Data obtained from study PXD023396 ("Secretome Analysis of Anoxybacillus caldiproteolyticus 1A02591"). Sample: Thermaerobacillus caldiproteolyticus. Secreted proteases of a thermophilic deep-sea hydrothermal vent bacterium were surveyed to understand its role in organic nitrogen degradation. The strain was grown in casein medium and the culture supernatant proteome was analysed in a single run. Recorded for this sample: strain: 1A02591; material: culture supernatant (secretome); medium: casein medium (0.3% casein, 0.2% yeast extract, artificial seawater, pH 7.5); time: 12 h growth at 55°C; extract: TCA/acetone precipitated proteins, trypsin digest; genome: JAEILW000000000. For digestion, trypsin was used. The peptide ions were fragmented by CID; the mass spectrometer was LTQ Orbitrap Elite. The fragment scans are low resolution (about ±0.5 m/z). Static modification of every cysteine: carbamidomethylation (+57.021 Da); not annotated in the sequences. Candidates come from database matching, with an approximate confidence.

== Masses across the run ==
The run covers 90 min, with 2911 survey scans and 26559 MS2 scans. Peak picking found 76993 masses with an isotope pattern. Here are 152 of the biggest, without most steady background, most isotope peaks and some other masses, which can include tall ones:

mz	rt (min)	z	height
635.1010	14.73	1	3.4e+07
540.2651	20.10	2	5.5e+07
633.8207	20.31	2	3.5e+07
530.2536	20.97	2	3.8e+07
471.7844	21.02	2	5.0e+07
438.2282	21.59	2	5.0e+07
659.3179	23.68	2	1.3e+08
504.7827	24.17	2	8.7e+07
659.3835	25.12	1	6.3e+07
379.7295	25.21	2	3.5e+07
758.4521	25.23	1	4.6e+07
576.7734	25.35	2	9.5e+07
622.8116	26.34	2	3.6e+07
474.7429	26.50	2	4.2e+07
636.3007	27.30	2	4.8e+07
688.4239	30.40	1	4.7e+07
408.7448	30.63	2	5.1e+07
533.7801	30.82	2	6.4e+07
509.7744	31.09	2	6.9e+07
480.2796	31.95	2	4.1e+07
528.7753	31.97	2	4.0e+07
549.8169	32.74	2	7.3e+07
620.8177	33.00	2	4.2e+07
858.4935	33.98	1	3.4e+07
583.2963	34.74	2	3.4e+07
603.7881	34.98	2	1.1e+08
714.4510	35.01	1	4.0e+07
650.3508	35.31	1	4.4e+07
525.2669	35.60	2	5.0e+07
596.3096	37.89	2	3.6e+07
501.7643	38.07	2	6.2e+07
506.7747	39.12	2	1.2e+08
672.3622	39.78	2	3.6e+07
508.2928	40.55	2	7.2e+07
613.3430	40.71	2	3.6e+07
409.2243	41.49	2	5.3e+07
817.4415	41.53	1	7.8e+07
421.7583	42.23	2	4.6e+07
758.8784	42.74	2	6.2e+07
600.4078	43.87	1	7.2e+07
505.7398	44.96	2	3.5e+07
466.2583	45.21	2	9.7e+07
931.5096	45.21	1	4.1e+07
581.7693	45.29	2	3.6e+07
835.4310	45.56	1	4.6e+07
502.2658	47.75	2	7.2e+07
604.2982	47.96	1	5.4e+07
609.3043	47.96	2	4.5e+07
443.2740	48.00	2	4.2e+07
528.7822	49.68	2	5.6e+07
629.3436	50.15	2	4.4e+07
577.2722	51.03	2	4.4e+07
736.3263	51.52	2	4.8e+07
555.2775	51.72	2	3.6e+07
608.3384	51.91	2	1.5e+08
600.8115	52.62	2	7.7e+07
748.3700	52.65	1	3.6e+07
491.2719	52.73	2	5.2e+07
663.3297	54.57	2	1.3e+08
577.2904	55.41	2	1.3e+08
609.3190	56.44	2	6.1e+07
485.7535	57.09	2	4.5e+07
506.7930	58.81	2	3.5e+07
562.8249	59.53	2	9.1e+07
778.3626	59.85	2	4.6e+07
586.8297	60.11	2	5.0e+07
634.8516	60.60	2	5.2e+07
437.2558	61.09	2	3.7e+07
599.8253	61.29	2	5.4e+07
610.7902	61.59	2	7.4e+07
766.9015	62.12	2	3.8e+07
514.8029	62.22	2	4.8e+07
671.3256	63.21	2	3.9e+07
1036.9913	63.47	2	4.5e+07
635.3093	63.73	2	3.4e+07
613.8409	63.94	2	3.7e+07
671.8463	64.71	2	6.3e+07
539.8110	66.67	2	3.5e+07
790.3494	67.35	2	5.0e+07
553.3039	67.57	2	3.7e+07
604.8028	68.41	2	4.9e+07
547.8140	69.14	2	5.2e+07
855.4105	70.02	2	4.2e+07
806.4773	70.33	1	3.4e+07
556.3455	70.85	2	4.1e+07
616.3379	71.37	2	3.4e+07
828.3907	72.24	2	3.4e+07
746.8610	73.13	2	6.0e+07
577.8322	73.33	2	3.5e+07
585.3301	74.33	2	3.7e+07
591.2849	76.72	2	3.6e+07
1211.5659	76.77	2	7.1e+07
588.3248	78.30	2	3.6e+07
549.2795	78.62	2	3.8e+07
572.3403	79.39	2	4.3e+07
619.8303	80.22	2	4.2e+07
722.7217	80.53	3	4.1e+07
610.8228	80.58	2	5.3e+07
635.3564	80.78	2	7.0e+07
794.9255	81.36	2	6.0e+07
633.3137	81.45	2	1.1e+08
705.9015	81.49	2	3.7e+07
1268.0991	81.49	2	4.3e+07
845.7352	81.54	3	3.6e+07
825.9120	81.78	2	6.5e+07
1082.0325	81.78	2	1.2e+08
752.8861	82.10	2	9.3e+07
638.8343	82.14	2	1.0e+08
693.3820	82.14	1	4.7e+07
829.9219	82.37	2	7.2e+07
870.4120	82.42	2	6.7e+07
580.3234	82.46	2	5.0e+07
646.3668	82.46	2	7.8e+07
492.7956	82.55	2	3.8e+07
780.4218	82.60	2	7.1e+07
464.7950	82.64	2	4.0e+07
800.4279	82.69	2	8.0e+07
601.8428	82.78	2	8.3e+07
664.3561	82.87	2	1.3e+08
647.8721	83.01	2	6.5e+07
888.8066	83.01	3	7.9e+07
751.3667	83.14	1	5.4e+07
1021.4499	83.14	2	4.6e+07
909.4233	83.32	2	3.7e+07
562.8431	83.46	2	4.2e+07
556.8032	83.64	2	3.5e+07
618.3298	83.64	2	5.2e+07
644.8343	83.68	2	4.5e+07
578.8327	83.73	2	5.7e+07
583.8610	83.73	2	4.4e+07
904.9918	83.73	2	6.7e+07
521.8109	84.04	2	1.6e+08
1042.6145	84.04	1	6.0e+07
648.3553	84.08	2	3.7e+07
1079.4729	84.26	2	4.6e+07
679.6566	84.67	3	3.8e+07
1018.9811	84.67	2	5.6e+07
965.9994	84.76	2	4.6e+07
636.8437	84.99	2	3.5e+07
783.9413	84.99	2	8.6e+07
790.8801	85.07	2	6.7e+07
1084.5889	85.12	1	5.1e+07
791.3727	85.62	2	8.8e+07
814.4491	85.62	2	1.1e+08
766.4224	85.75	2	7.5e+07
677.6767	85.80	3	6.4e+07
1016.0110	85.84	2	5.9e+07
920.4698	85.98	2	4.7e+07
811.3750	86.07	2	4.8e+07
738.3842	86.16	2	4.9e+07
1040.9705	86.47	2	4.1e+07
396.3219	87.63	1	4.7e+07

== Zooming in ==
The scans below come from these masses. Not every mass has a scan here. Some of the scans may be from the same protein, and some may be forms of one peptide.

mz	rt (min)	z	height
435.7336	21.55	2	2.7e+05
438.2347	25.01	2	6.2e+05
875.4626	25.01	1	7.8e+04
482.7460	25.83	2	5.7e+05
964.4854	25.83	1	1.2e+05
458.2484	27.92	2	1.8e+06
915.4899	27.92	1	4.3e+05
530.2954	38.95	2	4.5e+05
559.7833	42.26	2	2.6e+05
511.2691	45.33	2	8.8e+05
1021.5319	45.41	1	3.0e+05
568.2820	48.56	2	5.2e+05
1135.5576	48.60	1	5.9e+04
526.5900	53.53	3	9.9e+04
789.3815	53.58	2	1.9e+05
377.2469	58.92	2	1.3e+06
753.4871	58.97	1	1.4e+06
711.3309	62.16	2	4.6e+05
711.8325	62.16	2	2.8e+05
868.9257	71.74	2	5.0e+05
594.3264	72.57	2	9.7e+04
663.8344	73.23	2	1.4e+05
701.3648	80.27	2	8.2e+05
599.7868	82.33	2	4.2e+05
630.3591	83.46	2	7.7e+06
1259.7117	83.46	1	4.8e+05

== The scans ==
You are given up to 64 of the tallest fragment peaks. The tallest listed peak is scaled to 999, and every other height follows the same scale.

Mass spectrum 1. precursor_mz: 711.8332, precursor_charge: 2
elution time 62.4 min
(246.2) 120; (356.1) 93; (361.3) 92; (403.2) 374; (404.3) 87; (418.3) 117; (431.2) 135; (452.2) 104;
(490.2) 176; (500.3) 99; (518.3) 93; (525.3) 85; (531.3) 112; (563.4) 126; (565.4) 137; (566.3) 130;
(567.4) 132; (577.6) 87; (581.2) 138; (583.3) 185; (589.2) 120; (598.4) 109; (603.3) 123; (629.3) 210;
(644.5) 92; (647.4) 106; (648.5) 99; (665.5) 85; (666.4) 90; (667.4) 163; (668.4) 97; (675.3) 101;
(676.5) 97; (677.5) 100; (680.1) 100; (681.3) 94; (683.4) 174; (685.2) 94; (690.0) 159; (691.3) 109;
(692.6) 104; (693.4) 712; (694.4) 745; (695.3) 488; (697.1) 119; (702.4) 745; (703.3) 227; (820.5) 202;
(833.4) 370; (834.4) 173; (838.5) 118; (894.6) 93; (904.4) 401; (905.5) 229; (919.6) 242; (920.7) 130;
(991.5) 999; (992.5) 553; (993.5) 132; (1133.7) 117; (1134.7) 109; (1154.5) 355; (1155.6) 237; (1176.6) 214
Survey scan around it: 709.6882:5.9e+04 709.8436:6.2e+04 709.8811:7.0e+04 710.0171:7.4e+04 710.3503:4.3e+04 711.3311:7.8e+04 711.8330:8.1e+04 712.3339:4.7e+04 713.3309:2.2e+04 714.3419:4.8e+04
ID: GPLYSADDIEDAR with an M+1 precursor
Match confidence: 99%
Annotation:
m/z 246.2: y2 +AR
m/z 361.3: y3 +D
m/z 490.2: y4 +E
m/z 603.3: y5 +I
m/z 833.4: y7 +DD
m/z 904.4: y8 +A
m/z 991.5: y9 +S
m/z 1154.5: y10 +Y
m/z 431.2: b4
m/z 518.3: b5 +S
m/z 1176.6: b11
m/z 500.3: b5-H2O
m/z 403.2: a4
m/z 702.4: prec-H2O++
m/z 834.4: y7 M+1
m/z 905.5: y8 M+1
m/z 992.5: y9 M+1
m/z 1155.6: y10 M+1

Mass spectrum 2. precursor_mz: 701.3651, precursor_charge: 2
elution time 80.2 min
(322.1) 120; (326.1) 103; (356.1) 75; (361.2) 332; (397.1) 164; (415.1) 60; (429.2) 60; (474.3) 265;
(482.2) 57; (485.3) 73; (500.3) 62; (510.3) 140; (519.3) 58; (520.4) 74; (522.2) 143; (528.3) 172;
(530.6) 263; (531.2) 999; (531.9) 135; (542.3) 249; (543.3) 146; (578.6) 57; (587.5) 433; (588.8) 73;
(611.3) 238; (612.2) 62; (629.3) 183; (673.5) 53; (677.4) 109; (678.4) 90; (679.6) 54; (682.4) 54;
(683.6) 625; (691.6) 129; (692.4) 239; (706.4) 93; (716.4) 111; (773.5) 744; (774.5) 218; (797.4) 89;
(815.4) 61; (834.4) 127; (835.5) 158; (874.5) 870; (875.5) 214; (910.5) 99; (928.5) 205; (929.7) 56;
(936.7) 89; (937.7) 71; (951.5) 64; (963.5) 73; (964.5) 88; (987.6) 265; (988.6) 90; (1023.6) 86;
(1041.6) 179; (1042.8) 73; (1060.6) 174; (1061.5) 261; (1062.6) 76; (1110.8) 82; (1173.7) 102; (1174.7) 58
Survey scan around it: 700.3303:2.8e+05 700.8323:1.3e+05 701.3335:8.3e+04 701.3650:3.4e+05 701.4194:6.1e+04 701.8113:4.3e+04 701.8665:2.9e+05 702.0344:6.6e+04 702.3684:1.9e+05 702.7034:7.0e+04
ID: EVDALTGEIIGER
Match confidence: 99%
Annotation:
m/z 361.2: y3 +GER
m/z 474.3: y4 +I
m/z 716.4: y6 +EI
m/z 773.5: y7 +G
m/z 874.5: y8 +T
m/z 987.6: y9 +L
m/z 1173.7: y11 +DA
m/z 528.3: b5
m/z 629.3: b6 +T
m/z 815.4: b8 +GE
m/z 928.5: b9 +I
m/z 1041.6: b10 +I
m/z 326.1: b3-H2O
m/z 510.3: b5-H2O
m/z 611.3: b6-H2O
m/z 797.4: b8-H2O
m/z 910.5: b9-H2O
m/z 1023.6: b10-H2O
m/z 500.3: a5
m/z 587.5: y5 or y11++
m/z 692.4: prec-H2O++
m/z 612.2: b6-H2O M+1
m/z 774.5: y7 M+1
m/z 875.5: y8 M+1
m/z 929.7: b9 M+1
m/z 988.6: y9 M+1
m/z 1042.8: b10 M+1
m/z 1174.7: y11 M+1

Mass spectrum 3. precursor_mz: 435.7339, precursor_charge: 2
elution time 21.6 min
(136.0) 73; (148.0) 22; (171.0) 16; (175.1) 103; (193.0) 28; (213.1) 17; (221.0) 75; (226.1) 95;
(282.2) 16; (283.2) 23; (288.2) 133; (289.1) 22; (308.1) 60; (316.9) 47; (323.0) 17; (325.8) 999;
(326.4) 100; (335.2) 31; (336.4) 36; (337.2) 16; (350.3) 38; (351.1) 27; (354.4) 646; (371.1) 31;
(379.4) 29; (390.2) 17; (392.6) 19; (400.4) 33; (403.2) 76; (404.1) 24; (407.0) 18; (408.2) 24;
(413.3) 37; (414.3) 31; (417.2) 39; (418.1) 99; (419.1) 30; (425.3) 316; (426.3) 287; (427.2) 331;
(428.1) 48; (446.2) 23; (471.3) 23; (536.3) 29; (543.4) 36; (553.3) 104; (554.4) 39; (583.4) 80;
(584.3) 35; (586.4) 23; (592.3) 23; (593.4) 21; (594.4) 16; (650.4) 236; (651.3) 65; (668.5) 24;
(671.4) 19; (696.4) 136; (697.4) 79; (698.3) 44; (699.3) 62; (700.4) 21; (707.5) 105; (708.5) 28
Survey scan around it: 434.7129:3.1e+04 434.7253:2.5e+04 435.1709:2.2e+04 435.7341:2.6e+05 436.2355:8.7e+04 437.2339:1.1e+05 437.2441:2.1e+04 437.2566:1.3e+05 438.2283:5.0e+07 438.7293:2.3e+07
ID: YGPQHIR
Match confidence: 95%
Annotation:
m/z 175.1: y1 +R
m/z 288.2: y2 +I
m/z 425.3: y3 +H
m/z 553.3: y4 +Q
m/z 650.4: y5 +P
m/z 325.8: y5++
m/z 707.5: y6 +G
m/z 354.4: y6++
m/z 221.0: b2 +YG
m/z 446.2: b4 +PQ
m/z 583.4: b5 +H
m/z 696.4: b6 +I
m/z 408.2: y3-NH3
m/z 427.2: prec-H2O++
m/z 554.4: y4 M+1
m/z 584.3: b5 M+1
m/z 651.3: y5 M+1
m/z 697.4: b6 M+1
m/z 708.5: y6 M+1

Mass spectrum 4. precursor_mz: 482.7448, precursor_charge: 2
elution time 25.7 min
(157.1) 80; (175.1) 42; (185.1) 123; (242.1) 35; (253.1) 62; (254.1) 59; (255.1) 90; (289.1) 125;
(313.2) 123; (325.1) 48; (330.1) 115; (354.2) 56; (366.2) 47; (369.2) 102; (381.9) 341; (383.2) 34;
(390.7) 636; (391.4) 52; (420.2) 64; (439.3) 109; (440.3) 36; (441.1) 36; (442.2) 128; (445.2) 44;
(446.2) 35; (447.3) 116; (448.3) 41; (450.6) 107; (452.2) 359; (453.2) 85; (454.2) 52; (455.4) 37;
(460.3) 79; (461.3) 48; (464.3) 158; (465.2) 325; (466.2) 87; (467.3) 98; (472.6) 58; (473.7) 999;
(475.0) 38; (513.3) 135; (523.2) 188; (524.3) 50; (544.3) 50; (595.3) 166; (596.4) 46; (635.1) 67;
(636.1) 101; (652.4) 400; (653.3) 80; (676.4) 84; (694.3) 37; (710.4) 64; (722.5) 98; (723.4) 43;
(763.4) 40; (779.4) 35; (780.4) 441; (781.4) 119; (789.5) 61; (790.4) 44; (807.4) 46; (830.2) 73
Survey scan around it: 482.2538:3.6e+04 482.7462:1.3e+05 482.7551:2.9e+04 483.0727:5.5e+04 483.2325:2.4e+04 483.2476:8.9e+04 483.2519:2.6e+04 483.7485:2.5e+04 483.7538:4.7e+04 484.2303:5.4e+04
ID: AIQEAYNR
Match confidence: 99%
Annotation:
m/z 175.1: y1 +R
m/z 289.1: y2 +N
m/z 452.2: y3 +Y
m/z 523.2: y4 +A
m/z 652.4: y5 +E
m/z 780.4: y6 +Q
m/z 390.7: y6++
m/z 447.3: y7++ +I
m/z 185.1: b2 +AI
m/z 313.2: b3 +Q
m/z 442.2: b4 +E
m/z 513.3: b5 +A
m/z 676.4: b6 +Y
m/z 763.4: y6-NH3
m/z 381.9: y6-H2O++
m/z 157.1: y1-H2O or a2
m/z 473.7: prec-H2O++
m/z 453.2: y3 M+1
m/z 524.3: y4 M+1
m/z 653.3: y5 M+1
m/z 781.4: y6 M+1

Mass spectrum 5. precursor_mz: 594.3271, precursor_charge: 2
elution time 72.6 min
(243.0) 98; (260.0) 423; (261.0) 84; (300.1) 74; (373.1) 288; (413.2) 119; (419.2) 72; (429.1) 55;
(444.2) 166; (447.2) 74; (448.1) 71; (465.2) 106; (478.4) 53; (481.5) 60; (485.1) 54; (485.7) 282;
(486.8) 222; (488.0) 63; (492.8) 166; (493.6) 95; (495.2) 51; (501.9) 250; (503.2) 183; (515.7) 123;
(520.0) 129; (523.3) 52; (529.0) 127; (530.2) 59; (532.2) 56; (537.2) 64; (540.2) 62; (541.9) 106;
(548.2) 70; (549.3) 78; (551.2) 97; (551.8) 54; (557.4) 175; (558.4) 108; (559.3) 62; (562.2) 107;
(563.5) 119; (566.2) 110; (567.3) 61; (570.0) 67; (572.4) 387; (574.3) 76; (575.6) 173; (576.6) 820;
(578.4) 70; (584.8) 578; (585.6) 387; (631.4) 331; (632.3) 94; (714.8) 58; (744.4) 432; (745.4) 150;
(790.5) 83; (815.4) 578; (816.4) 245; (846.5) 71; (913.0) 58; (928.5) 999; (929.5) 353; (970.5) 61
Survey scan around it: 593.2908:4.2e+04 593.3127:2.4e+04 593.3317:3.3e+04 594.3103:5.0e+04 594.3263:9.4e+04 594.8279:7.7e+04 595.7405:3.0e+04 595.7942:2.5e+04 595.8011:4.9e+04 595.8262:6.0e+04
ID: MQLAIQNIEK
Match confidence: 99%
Annotation:
m/z 503.2: y4
m/z 631.4: y5 +Q
m/z 744.4: y6 +I
m/z 815.4: y7 +A
m/z 928.5: y8 +L
m/z 465.2: y8++
m/z 529.0: y9++ +Q
m/z 260.0: b2 +MQ
m/z 373.1: b3 +L
m/z 444.2: b4 +A
m/z 557.4: b5 +I
m/z 243.0: b2-NH3
m/z 540.2: b5-NH3
m/z 584.8: prec-H2O++
m/z 632.3: y5 M+1
m/z 745.4: y6 M+1
m/z 816.4: y7 M+1
m/z 929.5: y8 M+1

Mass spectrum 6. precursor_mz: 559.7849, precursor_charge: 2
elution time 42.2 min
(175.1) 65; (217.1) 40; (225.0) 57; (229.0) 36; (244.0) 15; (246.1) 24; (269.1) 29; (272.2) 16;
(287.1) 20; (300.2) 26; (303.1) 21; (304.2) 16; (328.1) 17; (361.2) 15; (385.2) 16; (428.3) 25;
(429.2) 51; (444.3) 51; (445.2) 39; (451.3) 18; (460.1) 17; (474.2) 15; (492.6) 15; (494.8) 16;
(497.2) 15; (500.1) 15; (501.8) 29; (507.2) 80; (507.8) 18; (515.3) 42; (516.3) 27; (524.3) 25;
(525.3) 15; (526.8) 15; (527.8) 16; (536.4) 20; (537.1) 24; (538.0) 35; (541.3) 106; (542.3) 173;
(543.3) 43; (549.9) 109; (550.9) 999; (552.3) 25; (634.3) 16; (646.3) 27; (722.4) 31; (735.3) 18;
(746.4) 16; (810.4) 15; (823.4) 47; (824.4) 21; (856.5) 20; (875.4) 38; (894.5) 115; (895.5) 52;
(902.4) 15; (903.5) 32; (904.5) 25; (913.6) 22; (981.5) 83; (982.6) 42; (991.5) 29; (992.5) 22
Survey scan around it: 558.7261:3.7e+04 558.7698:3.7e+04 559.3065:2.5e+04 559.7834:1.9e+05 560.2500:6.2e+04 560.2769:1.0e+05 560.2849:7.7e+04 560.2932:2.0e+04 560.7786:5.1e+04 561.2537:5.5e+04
ID: HSATSALFER
Match confidence: 99%
Annotation:
m/z 175.1: y1 +R
m/z 722.4: y6
m/z 823.4: y7 +T
m/z 894.5: y8 +A
m/z 981.5: y9 +S
m/z 225.0: b2 +HS
m/z 537.1: b6-H2O
m/z 550.9: prec-H2O++
m/z 824.4: y7 M+1
m/z 895.5: y8 M+1
m/z 982.6: y9 M+1

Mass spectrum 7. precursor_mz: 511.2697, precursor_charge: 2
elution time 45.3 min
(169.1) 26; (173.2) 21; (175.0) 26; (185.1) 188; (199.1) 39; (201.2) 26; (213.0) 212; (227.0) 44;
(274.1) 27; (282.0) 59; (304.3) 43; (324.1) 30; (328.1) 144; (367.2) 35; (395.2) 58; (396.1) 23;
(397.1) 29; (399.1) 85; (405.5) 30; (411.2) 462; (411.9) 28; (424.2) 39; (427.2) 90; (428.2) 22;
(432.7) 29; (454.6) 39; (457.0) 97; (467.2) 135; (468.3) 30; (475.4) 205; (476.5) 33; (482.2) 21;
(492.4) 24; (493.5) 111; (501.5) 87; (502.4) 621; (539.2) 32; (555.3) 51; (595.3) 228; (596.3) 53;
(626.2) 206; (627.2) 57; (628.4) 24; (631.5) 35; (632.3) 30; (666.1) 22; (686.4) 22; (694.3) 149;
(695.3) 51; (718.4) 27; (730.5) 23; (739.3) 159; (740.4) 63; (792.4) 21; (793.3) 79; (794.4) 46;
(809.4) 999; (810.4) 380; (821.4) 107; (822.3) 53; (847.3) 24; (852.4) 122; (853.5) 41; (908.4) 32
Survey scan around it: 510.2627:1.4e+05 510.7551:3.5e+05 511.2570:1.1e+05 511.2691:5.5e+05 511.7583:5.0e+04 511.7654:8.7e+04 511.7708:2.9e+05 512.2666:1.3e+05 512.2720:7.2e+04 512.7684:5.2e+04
ID: LVDVQYER
Match confidence: 99%
Annotation:
m/z 304.3: y2 +ER
m/z 467.2: y3 +Y
m/z 595.3: y4 +Q
m/z 694.3: y5 +V
m/z 809.4: y6 +D
m/z 908.4: y7 +V
m/z 213.0: b2 +LV
m/z 328.1: b3 +D
m/z 427.2: b4 +V
m/z 555.3: b5 +Q
m/z 718.4: b6 +Y
m/z 847.3: b7 +E
m/z 792.4: y6-NH3
m/z 185.1: a2
m/z 502.4: prec-H2O++
m/z 428.2: b4 M+1
m/z 468.3: y3 M+1
m/z 596.3: y4 M+1
m/z 695.3: y5 M+1
m/z 810.4: y6 M+1

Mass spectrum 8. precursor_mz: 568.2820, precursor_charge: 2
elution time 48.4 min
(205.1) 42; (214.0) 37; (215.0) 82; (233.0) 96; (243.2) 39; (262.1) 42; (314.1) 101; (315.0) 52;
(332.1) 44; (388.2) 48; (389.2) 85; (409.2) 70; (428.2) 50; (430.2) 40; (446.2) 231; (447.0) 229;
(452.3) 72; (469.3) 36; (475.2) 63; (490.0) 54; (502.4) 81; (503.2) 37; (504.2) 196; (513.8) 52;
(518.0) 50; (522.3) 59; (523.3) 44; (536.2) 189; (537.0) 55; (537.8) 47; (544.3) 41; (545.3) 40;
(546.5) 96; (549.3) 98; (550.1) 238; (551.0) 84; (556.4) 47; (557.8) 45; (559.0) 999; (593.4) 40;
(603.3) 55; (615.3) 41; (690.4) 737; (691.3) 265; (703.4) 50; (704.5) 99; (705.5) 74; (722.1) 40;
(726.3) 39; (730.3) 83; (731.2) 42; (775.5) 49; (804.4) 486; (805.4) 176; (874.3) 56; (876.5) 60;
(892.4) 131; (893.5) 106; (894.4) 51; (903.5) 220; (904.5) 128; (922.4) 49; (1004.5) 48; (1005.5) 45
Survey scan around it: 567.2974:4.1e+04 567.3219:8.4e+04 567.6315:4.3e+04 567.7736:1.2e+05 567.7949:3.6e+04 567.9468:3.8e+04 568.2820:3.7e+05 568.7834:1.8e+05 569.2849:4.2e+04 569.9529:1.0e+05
ID: MTVNPGFGGQK
Match confidence: 99%
Annotation:
m/z 389.2: y4
m/z 536.2: y5 +F
m/z 593.4: y6 +G
m/z 690.4: y7 +P
m/z 804.4: y8 +N
m/z 903.5: y9 +V
m/z 452.3: y9++
m/z 1004.5: y10 +T
m/z 233.0: b2 +MT
m/z 446.2: b4 +VN
m/z 215.0: b2-H2O
m/z 428.2: b4-H2O
m/z 730.3: b7-NH3
m/z 205.1: a2
m/z 314.1: b3-H2O or y3-H2O
m/z 559.0: prec-H2O++
m/z 691.3: y7 M+1
m/z 731.2: b7-NH3 M+1
m/z 805.4: y8 M+1
m/z 904.5: y9 M+1

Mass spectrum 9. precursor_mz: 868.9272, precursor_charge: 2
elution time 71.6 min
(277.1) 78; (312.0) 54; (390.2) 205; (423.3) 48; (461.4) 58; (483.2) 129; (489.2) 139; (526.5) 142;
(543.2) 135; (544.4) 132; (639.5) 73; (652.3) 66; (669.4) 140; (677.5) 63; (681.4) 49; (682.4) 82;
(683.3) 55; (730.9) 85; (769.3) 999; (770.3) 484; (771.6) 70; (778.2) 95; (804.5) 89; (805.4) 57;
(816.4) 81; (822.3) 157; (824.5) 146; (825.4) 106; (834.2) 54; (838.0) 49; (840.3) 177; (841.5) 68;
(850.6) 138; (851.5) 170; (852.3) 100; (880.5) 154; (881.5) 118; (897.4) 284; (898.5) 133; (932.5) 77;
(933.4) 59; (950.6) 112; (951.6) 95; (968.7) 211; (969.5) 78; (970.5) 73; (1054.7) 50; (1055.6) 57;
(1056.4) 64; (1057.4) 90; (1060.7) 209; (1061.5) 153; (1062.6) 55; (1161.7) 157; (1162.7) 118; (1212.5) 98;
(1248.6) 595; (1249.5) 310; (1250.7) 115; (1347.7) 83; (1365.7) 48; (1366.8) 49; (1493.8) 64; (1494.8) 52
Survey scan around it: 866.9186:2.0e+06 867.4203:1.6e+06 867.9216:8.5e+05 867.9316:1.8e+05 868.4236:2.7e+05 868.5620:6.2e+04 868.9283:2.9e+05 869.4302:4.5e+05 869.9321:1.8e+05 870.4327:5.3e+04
ID: FELVSTYQPQGDQPK
Match confidence: 99%
Annotation:
m/z 769.3: y7
m/z 897.4: y8 +Q
m/z 1060.7: y9 +Y
m/z 1161.7: y10 +T
m/z 1248.6: y11 +S
m/z 1347.7: y12 +V
m/z 730.9: y13++ +L
m/z 277.1: b2 +FE
m/z 390.2: b3 +L
m/z 489.2: b4 +V
m/z 677.5: b6 +ST
m/z 840.3: b7 +Y
m/z 1365.7: b12
m/z 1493.8: b13 +Q
m/z 880.5: y8-NH3
m/z 822.3: b7-H2O
m/z 770.3: y7 M+1
m/z 841.5: b7 M+1
m/z 898.5: y8 M+1
m/z 1061.5: y9 M+1
m/z 1162.7: y10 M+1
m/z 1249.5: y11 M+1
m/z 1366.8: b12 M+1
m/z 1494.8: b13 M+1

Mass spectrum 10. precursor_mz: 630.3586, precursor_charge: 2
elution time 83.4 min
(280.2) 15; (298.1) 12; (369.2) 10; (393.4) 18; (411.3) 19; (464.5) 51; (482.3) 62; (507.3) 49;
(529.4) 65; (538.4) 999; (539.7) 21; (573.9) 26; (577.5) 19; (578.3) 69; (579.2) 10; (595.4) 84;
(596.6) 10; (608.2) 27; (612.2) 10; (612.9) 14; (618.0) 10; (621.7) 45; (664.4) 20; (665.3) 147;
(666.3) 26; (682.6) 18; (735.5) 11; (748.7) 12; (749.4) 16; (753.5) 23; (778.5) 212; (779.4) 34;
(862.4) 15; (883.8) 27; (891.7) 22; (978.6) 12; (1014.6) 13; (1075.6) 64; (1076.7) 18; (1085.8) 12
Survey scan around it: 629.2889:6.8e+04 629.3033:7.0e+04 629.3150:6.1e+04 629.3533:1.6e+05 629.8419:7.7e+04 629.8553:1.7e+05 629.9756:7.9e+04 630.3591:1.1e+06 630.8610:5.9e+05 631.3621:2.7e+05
ID: IAPSILSANFAR
Match confidence: 99%
Annotation:
m/z 507.3: y4
m/z 578.3: y5 +A
m/z 665.3: y6 +S
m/z 778.5: y7 +L
m/z 1075.6: y10 +PSI
m/z 538.4: y10++
m/z 573.9: y11++ +A
m/z 482.3: b5
m/z 595.4: b6 +L
m/z 753.5: b8 +SA
m/z 1014.6: b10 +NF
m/z 529.4: y10-H2O++
m/z 464.5: b5-H2O
m/z 664.4: b7-H2O
m/z 579.2: y5 M+1
m/z 596.6: b6 M+1
m/z 666.3: y6 M+1
m/z 779.4: y7 M+1
m/z 1076.7: y10 M+1

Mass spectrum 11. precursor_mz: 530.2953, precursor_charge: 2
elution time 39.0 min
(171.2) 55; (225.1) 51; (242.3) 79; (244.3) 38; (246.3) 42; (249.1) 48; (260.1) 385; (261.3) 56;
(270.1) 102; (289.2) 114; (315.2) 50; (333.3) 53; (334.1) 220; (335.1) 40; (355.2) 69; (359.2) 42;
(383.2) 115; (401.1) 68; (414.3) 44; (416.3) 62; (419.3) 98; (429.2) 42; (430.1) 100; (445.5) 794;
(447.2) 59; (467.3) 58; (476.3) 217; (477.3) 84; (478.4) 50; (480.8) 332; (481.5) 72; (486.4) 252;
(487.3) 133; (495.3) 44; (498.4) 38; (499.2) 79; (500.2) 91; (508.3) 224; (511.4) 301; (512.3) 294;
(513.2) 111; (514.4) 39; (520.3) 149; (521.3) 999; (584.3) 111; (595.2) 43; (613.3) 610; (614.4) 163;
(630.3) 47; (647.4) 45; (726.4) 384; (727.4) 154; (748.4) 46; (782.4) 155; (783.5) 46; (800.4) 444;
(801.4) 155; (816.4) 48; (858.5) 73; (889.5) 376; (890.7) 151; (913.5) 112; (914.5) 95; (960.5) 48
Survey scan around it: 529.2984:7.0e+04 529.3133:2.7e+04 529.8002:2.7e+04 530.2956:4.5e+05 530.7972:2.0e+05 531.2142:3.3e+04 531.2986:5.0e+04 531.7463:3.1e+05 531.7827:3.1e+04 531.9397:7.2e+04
ID: VAYLHSEIK
Match confidence: 99%
Annotation:
m/z 260.1: y2 +IK
m/z 476.3: y4 +SE
m/z 613.3: y5 +H
m/z 726.4: y6 +L
m/z 889.5: y7 +Y
m/z 445.5: y7++
m/z 960.5: y8 +A
m/z 480.8: y8++
m/z 171.2: b2 +VA
m/z 334.1: b3 +Y
m/z 447.2: b4 +L
m/z 584.3: b5 +H
m/z 800.4: b7 +SE
m/z 913.5: b8 +I
m/z 242.3: y2-H2O
m/z 595.2: y5-H2O
m/z 429.2: b4-H2O
m/z 782.4: b7-H2O
m/z 419.3: a4
m/z 521.3: prec-H2O++
m/z 477.3: y4 M+1
m/z 614.4: y5 M+1
m/z 727.4: y6 M+1
m/z 783.5: b7-H2O M+1
m/z 801.4: b7 M+1

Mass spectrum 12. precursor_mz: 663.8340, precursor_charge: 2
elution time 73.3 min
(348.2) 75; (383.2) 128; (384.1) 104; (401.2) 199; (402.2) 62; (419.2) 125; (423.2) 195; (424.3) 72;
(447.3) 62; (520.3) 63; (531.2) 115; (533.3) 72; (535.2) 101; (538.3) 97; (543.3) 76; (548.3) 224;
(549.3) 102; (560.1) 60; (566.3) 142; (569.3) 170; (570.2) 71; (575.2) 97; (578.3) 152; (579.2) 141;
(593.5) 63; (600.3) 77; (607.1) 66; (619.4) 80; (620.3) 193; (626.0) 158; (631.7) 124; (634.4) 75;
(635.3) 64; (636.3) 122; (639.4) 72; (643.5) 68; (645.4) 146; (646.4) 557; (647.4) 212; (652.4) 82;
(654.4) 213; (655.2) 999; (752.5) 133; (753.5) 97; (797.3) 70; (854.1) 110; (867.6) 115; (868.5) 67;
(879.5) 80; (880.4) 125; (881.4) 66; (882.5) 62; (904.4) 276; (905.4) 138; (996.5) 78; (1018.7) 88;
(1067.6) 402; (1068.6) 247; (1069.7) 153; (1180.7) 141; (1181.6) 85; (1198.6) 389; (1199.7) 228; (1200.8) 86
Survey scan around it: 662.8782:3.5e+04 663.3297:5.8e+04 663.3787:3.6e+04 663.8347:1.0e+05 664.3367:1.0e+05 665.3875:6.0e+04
ID: KMAEDLTDYLK
Match confidence: 99%
Annotation:
m/z 423.2: y3 +YLK
m/z 538.3: y4 +D
m/z 639.4: y5 +T
m/z 752.5: y6 +L
m/z 867.6: y7 +D
m/z 996.5: y8 +E
m/z 1067.6: y9 +A
m/z 1198.6: y10 +M
m/z 575.2: b5
m/z 904.4: b8 +LTD
m/z 1180.7: b10 +YL
m/z 520.3: y4-H2O
m/z 655.2: prec-H2O++
m/z 424.3: y3 M+1
m/z 868.5: y7 M+1
m/z 905.4: b8 M+1
m/z 1068.6: y9 M+1
m/z 1199.7: y10 M+1

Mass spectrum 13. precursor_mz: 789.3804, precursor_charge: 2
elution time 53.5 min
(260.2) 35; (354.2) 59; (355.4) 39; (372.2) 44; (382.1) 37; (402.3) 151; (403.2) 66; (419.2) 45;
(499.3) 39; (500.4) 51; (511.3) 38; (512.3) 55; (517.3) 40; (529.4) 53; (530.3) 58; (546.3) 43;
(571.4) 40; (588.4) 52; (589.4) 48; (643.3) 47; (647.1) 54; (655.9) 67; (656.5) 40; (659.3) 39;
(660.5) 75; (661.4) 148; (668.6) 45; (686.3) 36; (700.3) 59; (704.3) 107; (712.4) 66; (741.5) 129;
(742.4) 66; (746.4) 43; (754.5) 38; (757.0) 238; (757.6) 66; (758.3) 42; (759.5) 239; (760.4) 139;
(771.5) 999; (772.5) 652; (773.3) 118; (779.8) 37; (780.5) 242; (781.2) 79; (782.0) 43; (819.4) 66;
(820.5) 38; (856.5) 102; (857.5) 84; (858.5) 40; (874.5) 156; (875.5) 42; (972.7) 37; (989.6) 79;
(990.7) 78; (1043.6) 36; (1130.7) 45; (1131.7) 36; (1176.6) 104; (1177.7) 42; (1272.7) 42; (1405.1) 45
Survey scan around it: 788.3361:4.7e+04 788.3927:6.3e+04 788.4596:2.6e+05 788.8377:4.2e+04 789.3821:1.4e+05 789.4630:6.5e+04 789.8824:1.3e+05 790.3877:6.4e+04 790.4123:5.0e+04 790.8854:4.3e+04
ID: GPLYSADDIEDARR
Match confidence: 99%
Annotation:
m/z 402.3: y3 +ARR
m/z 517.3: y4 +D
m/z 759.5: y6 +IE
m/z 874.5: y7 +D
m/z 989.6: y8 +D
m/z 655.9: y11++ +YSA
m/z 712.4: y12++ +L
m/z 704.3: b7
m/z 819.4: b8 +D
m/z 1176.6: b11 +IED
m/z 499.3: y4-H2O
m/z 741.5: y6-H2O
m/z 856.5: y7-H2O
m/z 571.4: b6-H2O
m/z 686.3: b7-H2O
m/z 780.5: prec-H2O++
m/z 760.4: y6 M+1
m/z 820.5: b8 M+1
m/z 875.5: y7 M+1
m/z 1177.7: b11 M+1

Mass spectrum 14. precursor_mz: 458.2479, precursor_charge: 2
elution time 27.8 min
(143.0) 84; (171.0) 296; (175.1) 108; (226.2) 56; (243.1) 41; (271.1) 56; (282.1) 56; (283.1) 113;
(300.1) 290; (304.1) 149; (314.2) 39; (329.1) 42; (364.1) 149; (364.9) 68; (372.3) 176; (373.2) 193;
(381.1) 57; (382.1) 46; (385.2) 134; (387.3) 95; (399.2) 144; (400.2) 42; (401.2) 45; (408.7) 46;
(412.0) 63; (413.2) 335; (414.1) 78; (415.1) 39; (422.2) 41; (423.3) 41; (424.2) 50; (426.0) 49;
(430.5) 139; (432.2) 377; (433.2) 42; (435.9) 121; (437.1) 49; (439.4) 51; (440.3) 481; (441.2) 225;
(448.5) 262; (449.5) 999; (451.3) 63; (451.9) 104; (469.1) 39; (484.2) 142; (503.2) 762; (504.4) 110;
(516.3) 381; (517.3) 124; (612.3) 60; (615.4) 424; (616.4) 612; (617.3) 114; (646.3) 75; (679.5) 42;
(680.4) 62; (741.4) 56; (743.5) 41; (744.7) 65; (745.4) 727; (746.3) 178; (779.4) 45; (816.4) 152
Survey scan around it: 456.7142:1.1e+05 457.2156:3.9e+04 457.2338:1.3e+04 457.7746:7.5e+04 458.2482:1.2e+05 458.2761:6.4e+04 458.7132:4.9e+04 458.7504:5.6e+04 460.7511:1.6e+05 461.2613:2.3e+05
ID: VAELAQER
Match confidence: 99%
Annotation:
m/z 175.1: y1 +R
m/z 304.1: y2 +E
m/z 432.2: y3 +Q
m/z 503.2: y4 +A
m/z 616.4: y5 +L
m/z 745.4: y6 +E
m/z 373.2: y6++
m/z 816.4: y7 +A
m/z 408.7: y7++
m/z 171.0: b2 +VA
m/z 300.1: b3 +E
m/z 413.2: b4 +L
m/z 484.2: b5 +A
m/z 612.3: b6 +Q
m/z 741.4: b7 +E
m/z 282.1: b3-H2O
m/z 283.1: b3-NH3
m/z 143.0: a2
m/z 385.2: a4
m/z 449.5: prec-H2O++
m/z 433.2: y3 M+1
m/z 504.4: y4 M+1
m/z 617.3: y5 M+1
m/z 746.3: y6 M+1

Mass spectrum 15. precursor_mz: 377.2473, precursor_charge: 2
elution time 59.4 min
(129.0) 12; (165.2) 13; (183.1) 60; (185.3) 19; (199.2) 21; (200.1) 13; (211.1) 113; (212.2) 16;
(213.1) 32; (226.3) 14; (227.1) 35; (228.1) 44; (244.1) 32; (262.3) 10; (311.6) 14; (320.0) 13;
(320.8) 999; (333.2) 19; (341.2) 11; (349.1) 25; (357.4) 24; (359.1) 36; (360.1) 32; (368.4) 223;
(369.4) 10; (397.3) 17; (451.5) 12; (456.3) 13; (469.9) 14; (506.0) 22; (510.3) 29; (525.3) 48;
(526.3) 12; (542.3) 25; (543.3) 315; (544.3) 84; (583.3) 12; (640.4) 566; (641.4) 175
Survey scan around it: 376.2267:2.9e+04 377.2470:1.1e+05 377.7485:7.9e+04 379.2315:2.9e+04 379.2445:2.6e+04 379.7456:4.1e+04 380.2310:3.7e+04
ID: IPSVLPK
Match confidence: 99%
Annotation:
m/z 244.1: y2 +PK
m/z 357.4: y3 +L
m/z 543.3: y5 +SV
m/z 640.4: y6 +P
m/z 320.8: y6++
m/z 211.1: b2 +IP
m/z 510.3: b5 +SVL
m/z 227.1: y2-NH3
m/z 525.3: y5-H2O
m/z 183.1: a2
m/z 368.4: prec-H2O++
m/z 544.3: y5 M+1
m/z 641.4: y6 M+1

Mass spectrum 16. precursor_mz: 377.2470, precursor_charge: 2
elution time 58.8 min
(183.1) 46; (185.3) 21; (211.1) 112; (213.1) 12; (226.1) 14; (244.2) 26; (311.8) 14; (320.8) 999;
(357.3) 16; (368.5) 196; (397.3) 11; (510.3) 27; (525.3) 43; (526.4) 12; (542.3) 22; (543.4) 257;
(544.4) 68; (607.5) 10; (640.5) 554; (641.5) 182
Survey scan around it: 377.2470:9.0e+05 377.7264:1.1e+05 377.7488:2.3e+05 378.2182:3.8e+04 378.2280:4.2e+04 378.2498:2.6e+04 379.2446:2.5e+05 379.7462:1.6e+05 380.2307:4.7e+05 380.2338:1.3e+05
Same precursor as scan 15. The peaks in common include scan 15's b2, b5, y2, y3, y5, y6 and y6++.
ID: IPSVLPK
Match confidence: 99%
Annotation:
m/z 244.2: y2 +PK
m/z 357.3: y3 +L
m/z 543.4: y5 +SV
m/z 640.5: y6 +P
m/z 320.8: y6++
m/z 211.1: b2 +IP
m/z 397.3: b4 +SV
m/z 510.3: b5 +L
m/z 607.5: b6 +P
m/z 525.3: y5-H2O
m/z 183.1: a2
m/z 368.5: prec-H2O++
m/z 544.4: y5 M+1
m/z 641.5: y6 M+1

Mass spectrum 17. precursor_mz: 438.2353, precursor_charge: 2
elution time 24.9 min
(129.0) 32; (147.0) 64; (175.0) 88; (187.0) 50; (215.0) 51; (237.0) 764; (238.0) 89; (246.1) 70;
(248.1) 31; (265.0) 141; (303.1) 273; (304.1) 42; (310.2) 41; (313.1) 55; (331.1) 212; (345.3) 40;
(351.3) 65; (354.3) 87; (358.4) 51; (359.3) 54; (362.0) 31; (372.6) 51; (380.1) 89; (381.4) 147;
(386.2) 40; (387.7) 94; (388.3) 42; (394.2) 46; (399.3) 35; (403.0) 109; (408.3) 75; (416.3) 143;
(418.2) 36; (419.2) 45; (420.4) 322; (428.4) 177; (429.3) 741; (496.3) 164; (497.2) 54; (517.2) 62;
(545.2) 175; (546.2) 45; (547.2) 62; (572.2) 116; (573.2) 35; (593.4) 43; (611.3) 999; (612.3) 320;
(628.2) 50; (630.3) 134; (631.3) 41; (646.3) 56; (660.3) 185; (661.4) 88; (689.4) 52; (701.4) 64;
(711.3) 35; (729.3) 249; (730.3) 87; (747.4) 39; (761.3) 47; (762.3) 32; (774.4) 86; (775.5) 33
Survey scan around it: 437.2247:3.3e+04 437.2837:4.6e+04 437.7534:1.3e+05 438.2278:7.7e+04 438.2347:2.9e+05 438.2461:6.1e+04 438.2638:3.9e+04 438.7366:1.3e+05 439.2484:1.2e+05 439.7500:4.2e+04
ID: TYDHIVK
Match confidence: 99%
Annotation:
m/z 246.1: y2 +VK
m/z 359.3: y3 +I
m/z 496.3: y4 +H
m/z 611.3: y5 +D
m/z 774.4: y6 +Y
m/z 387.7: y6++
m/z 265.0: b2 +TY
m/z 380.1: b3 +D
m/z 517.2: b4 +H
m/z 630.3: b5 +I
m/z 729.3: b6 +V
m/z 593.4: y5-H2O
m/z 362.0: b3-H2O
m/z 711.3: b6-H2O
m/z 237.0: a2
m/z 701.4: a6
m/z 429.3: prec-H2O++
m/z 497.2: y4 M+1
m/z 612.3: y5 M+1
m/z 631.3: b5 M+1
m/z 730.3: b6 M+1
m/z 775.5: y6 M+1

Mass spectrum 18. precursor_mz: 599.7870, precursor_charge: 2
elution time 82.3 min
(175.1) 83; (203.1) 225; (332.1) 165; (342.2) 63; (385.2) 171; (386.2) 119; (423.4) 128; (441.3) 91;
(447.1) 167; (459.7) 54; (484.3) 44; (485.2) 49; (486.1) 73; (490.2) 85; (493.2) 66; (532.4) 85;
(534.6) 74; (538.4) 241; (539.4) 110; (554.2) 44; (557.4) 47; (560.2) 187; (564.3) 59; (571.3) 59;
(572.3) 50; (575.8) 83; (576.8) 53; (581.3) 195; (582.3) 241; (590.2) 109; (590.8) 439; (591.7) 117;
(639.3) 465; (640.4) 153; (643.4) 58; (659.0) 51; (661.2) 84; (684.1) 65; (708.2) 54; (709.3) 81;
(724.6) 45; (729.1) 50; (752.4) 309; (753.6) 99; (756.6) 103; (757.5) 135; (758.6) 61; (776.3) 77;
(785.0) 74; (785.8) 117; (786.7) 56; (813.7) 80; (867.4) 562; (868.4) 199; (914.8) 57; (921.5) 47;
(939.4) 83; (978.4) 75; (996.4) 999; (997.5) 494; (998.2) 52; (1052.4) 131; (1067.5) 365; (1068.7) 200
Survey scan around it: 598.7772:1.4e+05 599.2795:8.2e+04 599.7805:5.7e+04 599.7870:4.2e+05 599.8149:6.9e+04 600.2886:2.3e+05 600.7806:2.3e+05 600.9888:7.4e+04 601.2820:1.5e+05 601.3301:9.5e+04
Compared with scan 12, this peptide measures about 128.09 Da lighter. Shared peaks include scan 12's y3, y4, y5, y6, y7, y8 and y9. Shifted by that mass: scan 12's b5 to 447.1 (b4 here), b8 to 776.3 (b7 here), b10 to 1052.4 (b9 here).
ID: MAEDLTDYLK
Match confidence: 99%
Annotation:
m/z 423.4: y3 +YLK
m/z 538.4: y4 +D
m/z 639.3: y5 +T
m/z 752.4: y6 +L
m/z 867.4: y7 +D
m/z 996.4: y8 +E
m/z 1067.5: y9 +A
m/z 203.1: b2 +MA
m/z 332.1: b3 +E
m/z 447.1: b4 +D
m/z 560.2: b5 +L
m/z 661.2: b6 +T
m/z 776.3: b7 +D
m/z 939.4: b8 +Y
m/z 1052.4: b9 +L
m/z 978.4: y8-H2O
m/z 643.4: b6-H2O
m/z 175.1: a2
m/z 590.8: prec-H2O++
m/z 539.4: y4 M+1
m/z 640.4: y5 M+1
m/z 753.6: y6 M+1
m/z 868.4: y7 M+1
m/z 997.5: y8 M+1
m/z 1068.7: y9 M+1

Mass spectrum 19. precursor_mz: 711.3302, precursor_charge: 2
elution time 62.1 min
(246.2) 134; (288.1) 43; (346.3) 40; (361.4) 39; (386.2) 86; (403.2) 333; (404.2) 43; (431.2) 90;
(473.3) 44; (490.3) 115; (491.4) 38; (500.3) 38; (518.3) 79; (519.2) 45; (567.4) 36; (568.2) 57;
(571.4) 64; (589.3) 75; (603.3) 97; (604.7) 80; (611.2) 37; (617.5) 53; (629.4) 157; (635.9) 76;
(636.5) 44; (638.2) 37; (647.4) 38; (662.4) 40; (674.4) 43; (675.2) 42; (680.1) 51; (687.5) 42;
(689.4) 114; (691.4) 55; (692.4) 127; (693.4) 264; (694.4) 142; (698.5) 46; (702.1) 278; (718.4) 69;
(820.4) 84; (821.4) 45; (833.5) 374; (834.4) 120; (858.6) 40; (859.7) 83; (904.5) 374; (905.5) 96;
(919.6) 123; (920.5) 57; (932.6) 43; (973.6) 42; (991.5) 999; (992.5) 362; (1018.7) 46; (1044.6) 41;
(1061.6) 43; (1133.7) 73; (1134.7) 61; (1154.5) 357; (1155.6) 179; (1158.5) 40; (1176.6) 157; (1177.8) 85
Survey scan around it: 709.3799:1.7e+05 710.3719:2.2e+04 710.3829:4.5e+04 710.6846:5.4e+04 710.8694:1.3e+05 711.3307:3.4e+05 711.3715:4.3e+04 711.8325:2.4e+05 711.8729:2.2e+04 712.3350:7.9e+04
Against scan 13, the neutral mass is about 156.10 Da lighter. Shared peaks include that scan's b11. Moved by the same mass: that scan's y3 to 246.2 (y2 here), y4 to 361.4 (y3 here), y6 to 603.3 (y5 here), y7 to 718.4 (y6 here), y8 to 833.5 (y7 here).
ID: GPLYSADDIEDAR
Match confidence: 99%
Annotation:
m/z 246.2: y2 +AR
m/z 361.4: y3 +D
m/z 490.3: y4 +E
m/z 603.3: y5 +I
m/z 718.4: y6 +D
m/z 833.5: y7 +D
m/z 904.5: y8 +A
m/z 991.5: y9 +S
m/z 1154.5: y10 +Y
m/z 431.2: b4
m/z 518.3: b5 +S
m/z 589.3: b6 +A
m/z 932.6: b9 +DDI
m/z 1061.6: b10 +E
m/z 1176.6: b11 +D
m/z 473.3: y4-NH3
m/z 500.3: b5-H2O
m/z 571.4: b6-H2O
m/z 1158.5: b11-H2O
m/z 403.2: a4
m/z 491.4: y4 M+1
m/z 834.4: y7 M+1
m/z 905.5: y8 M+1
m/z 992.5: y9 M+1
m/z 1155.6: y10 M+1
m/z 1177.8: b11 M+1

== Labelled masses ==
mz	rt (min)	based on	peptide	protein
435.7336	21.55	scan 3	YGPQHIR	Agmatinase (A0A7V9Z8W6)
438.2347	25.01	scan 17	TYDHIVK	Agmatinase (A0A7V9Z8W6)
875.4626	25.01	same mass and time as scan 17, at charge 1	TYDHIVK	Agmatinase (A0A7V9Z8W6)
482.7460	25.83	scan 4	AIQEAYNR	uvrB
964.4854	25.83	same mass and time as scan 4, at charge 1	AIQEAYNR	uvrB
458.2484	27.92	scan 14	VAELAQER	rpe
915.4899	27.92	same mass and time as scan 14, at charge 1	VAELAQER	rpe
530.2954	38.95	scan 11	VAYLHSEIK	uvrB
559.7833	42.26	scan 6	HSATSALFER	uvrB
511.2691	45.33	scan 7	LVDVQYER	uvrB
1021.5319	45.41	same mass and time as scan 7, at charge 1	LVDVQYER	uvrB
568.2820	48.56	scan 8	MTVNPGFGGQK	rpe
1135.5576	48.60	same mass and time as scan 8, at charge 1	MTVNPGFGGQK	rpe
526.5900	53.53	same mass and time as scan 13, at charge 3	GPLYSADDIEDARR	Agmatinase (A0A7V9Z8W6)
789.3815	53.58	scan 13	GPLYSADDIEDARR	Agmatinase (A0A7V9Z8W6)
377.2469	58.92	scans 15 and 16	IPSVLPK	rpe
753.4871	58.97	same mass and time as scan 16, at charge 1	IPSVLPK	rpe
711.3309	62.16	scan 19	GPLYSADDIEDAR	Agmatinase (A0A7V9Z8W6)
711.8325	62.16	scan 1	GPLYSADDIEDAR with an M+1 precursor	Agmatinase (A0A7V9Z8W6)
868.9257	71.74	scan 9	FELVSTYQPQGDQPK	uvrB
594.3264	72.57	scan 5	MQLAIQNIEK	uvrB
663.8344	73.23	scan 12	KMAEDLTDYLK	uvrB
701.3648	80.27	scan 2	EVDALTGEIIGER	uvrB
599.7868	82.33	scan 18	MAEDLTDYLK	uvrB
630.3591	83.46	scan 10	IAPSILSANFAR	rpe
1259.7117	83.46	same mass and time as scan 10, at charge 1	IAPSILSANFAR	rpe

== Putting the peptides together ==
- Scans 1, 3, 13, 17 and 19: 4 peptides of Agmatinase (HNR31_002930, A0A7V9Z8W6, Thermaerobacillus caldiproteolyticus). These scans cover residues 52-58, 97-103 and 186-199 of its 324 residues.
- Scans 2, 4, 5, 6, 7, 9, 11, 12 and 18: 9 peptides of UvrABC system protein B (uvrB, A0A7V9Z869, Thermaerobacillus caldiproteolyticus). These scans cover residues 5-19, 124-133, 176-183, 226-238, 256-265, 456-466, 472-480 and 572-579 of its 659 residues.
- Scans 8, 10, 14, 15 and 16: 4 peptides of Ribulose-phosphate 3-epimerase (rpe, A0A7V9Z4U6, Thermaerobacillus caldiproteolyticus). These scans cover residues 4-15, 136-146, 148-154 and 158-165 of its 216 residues.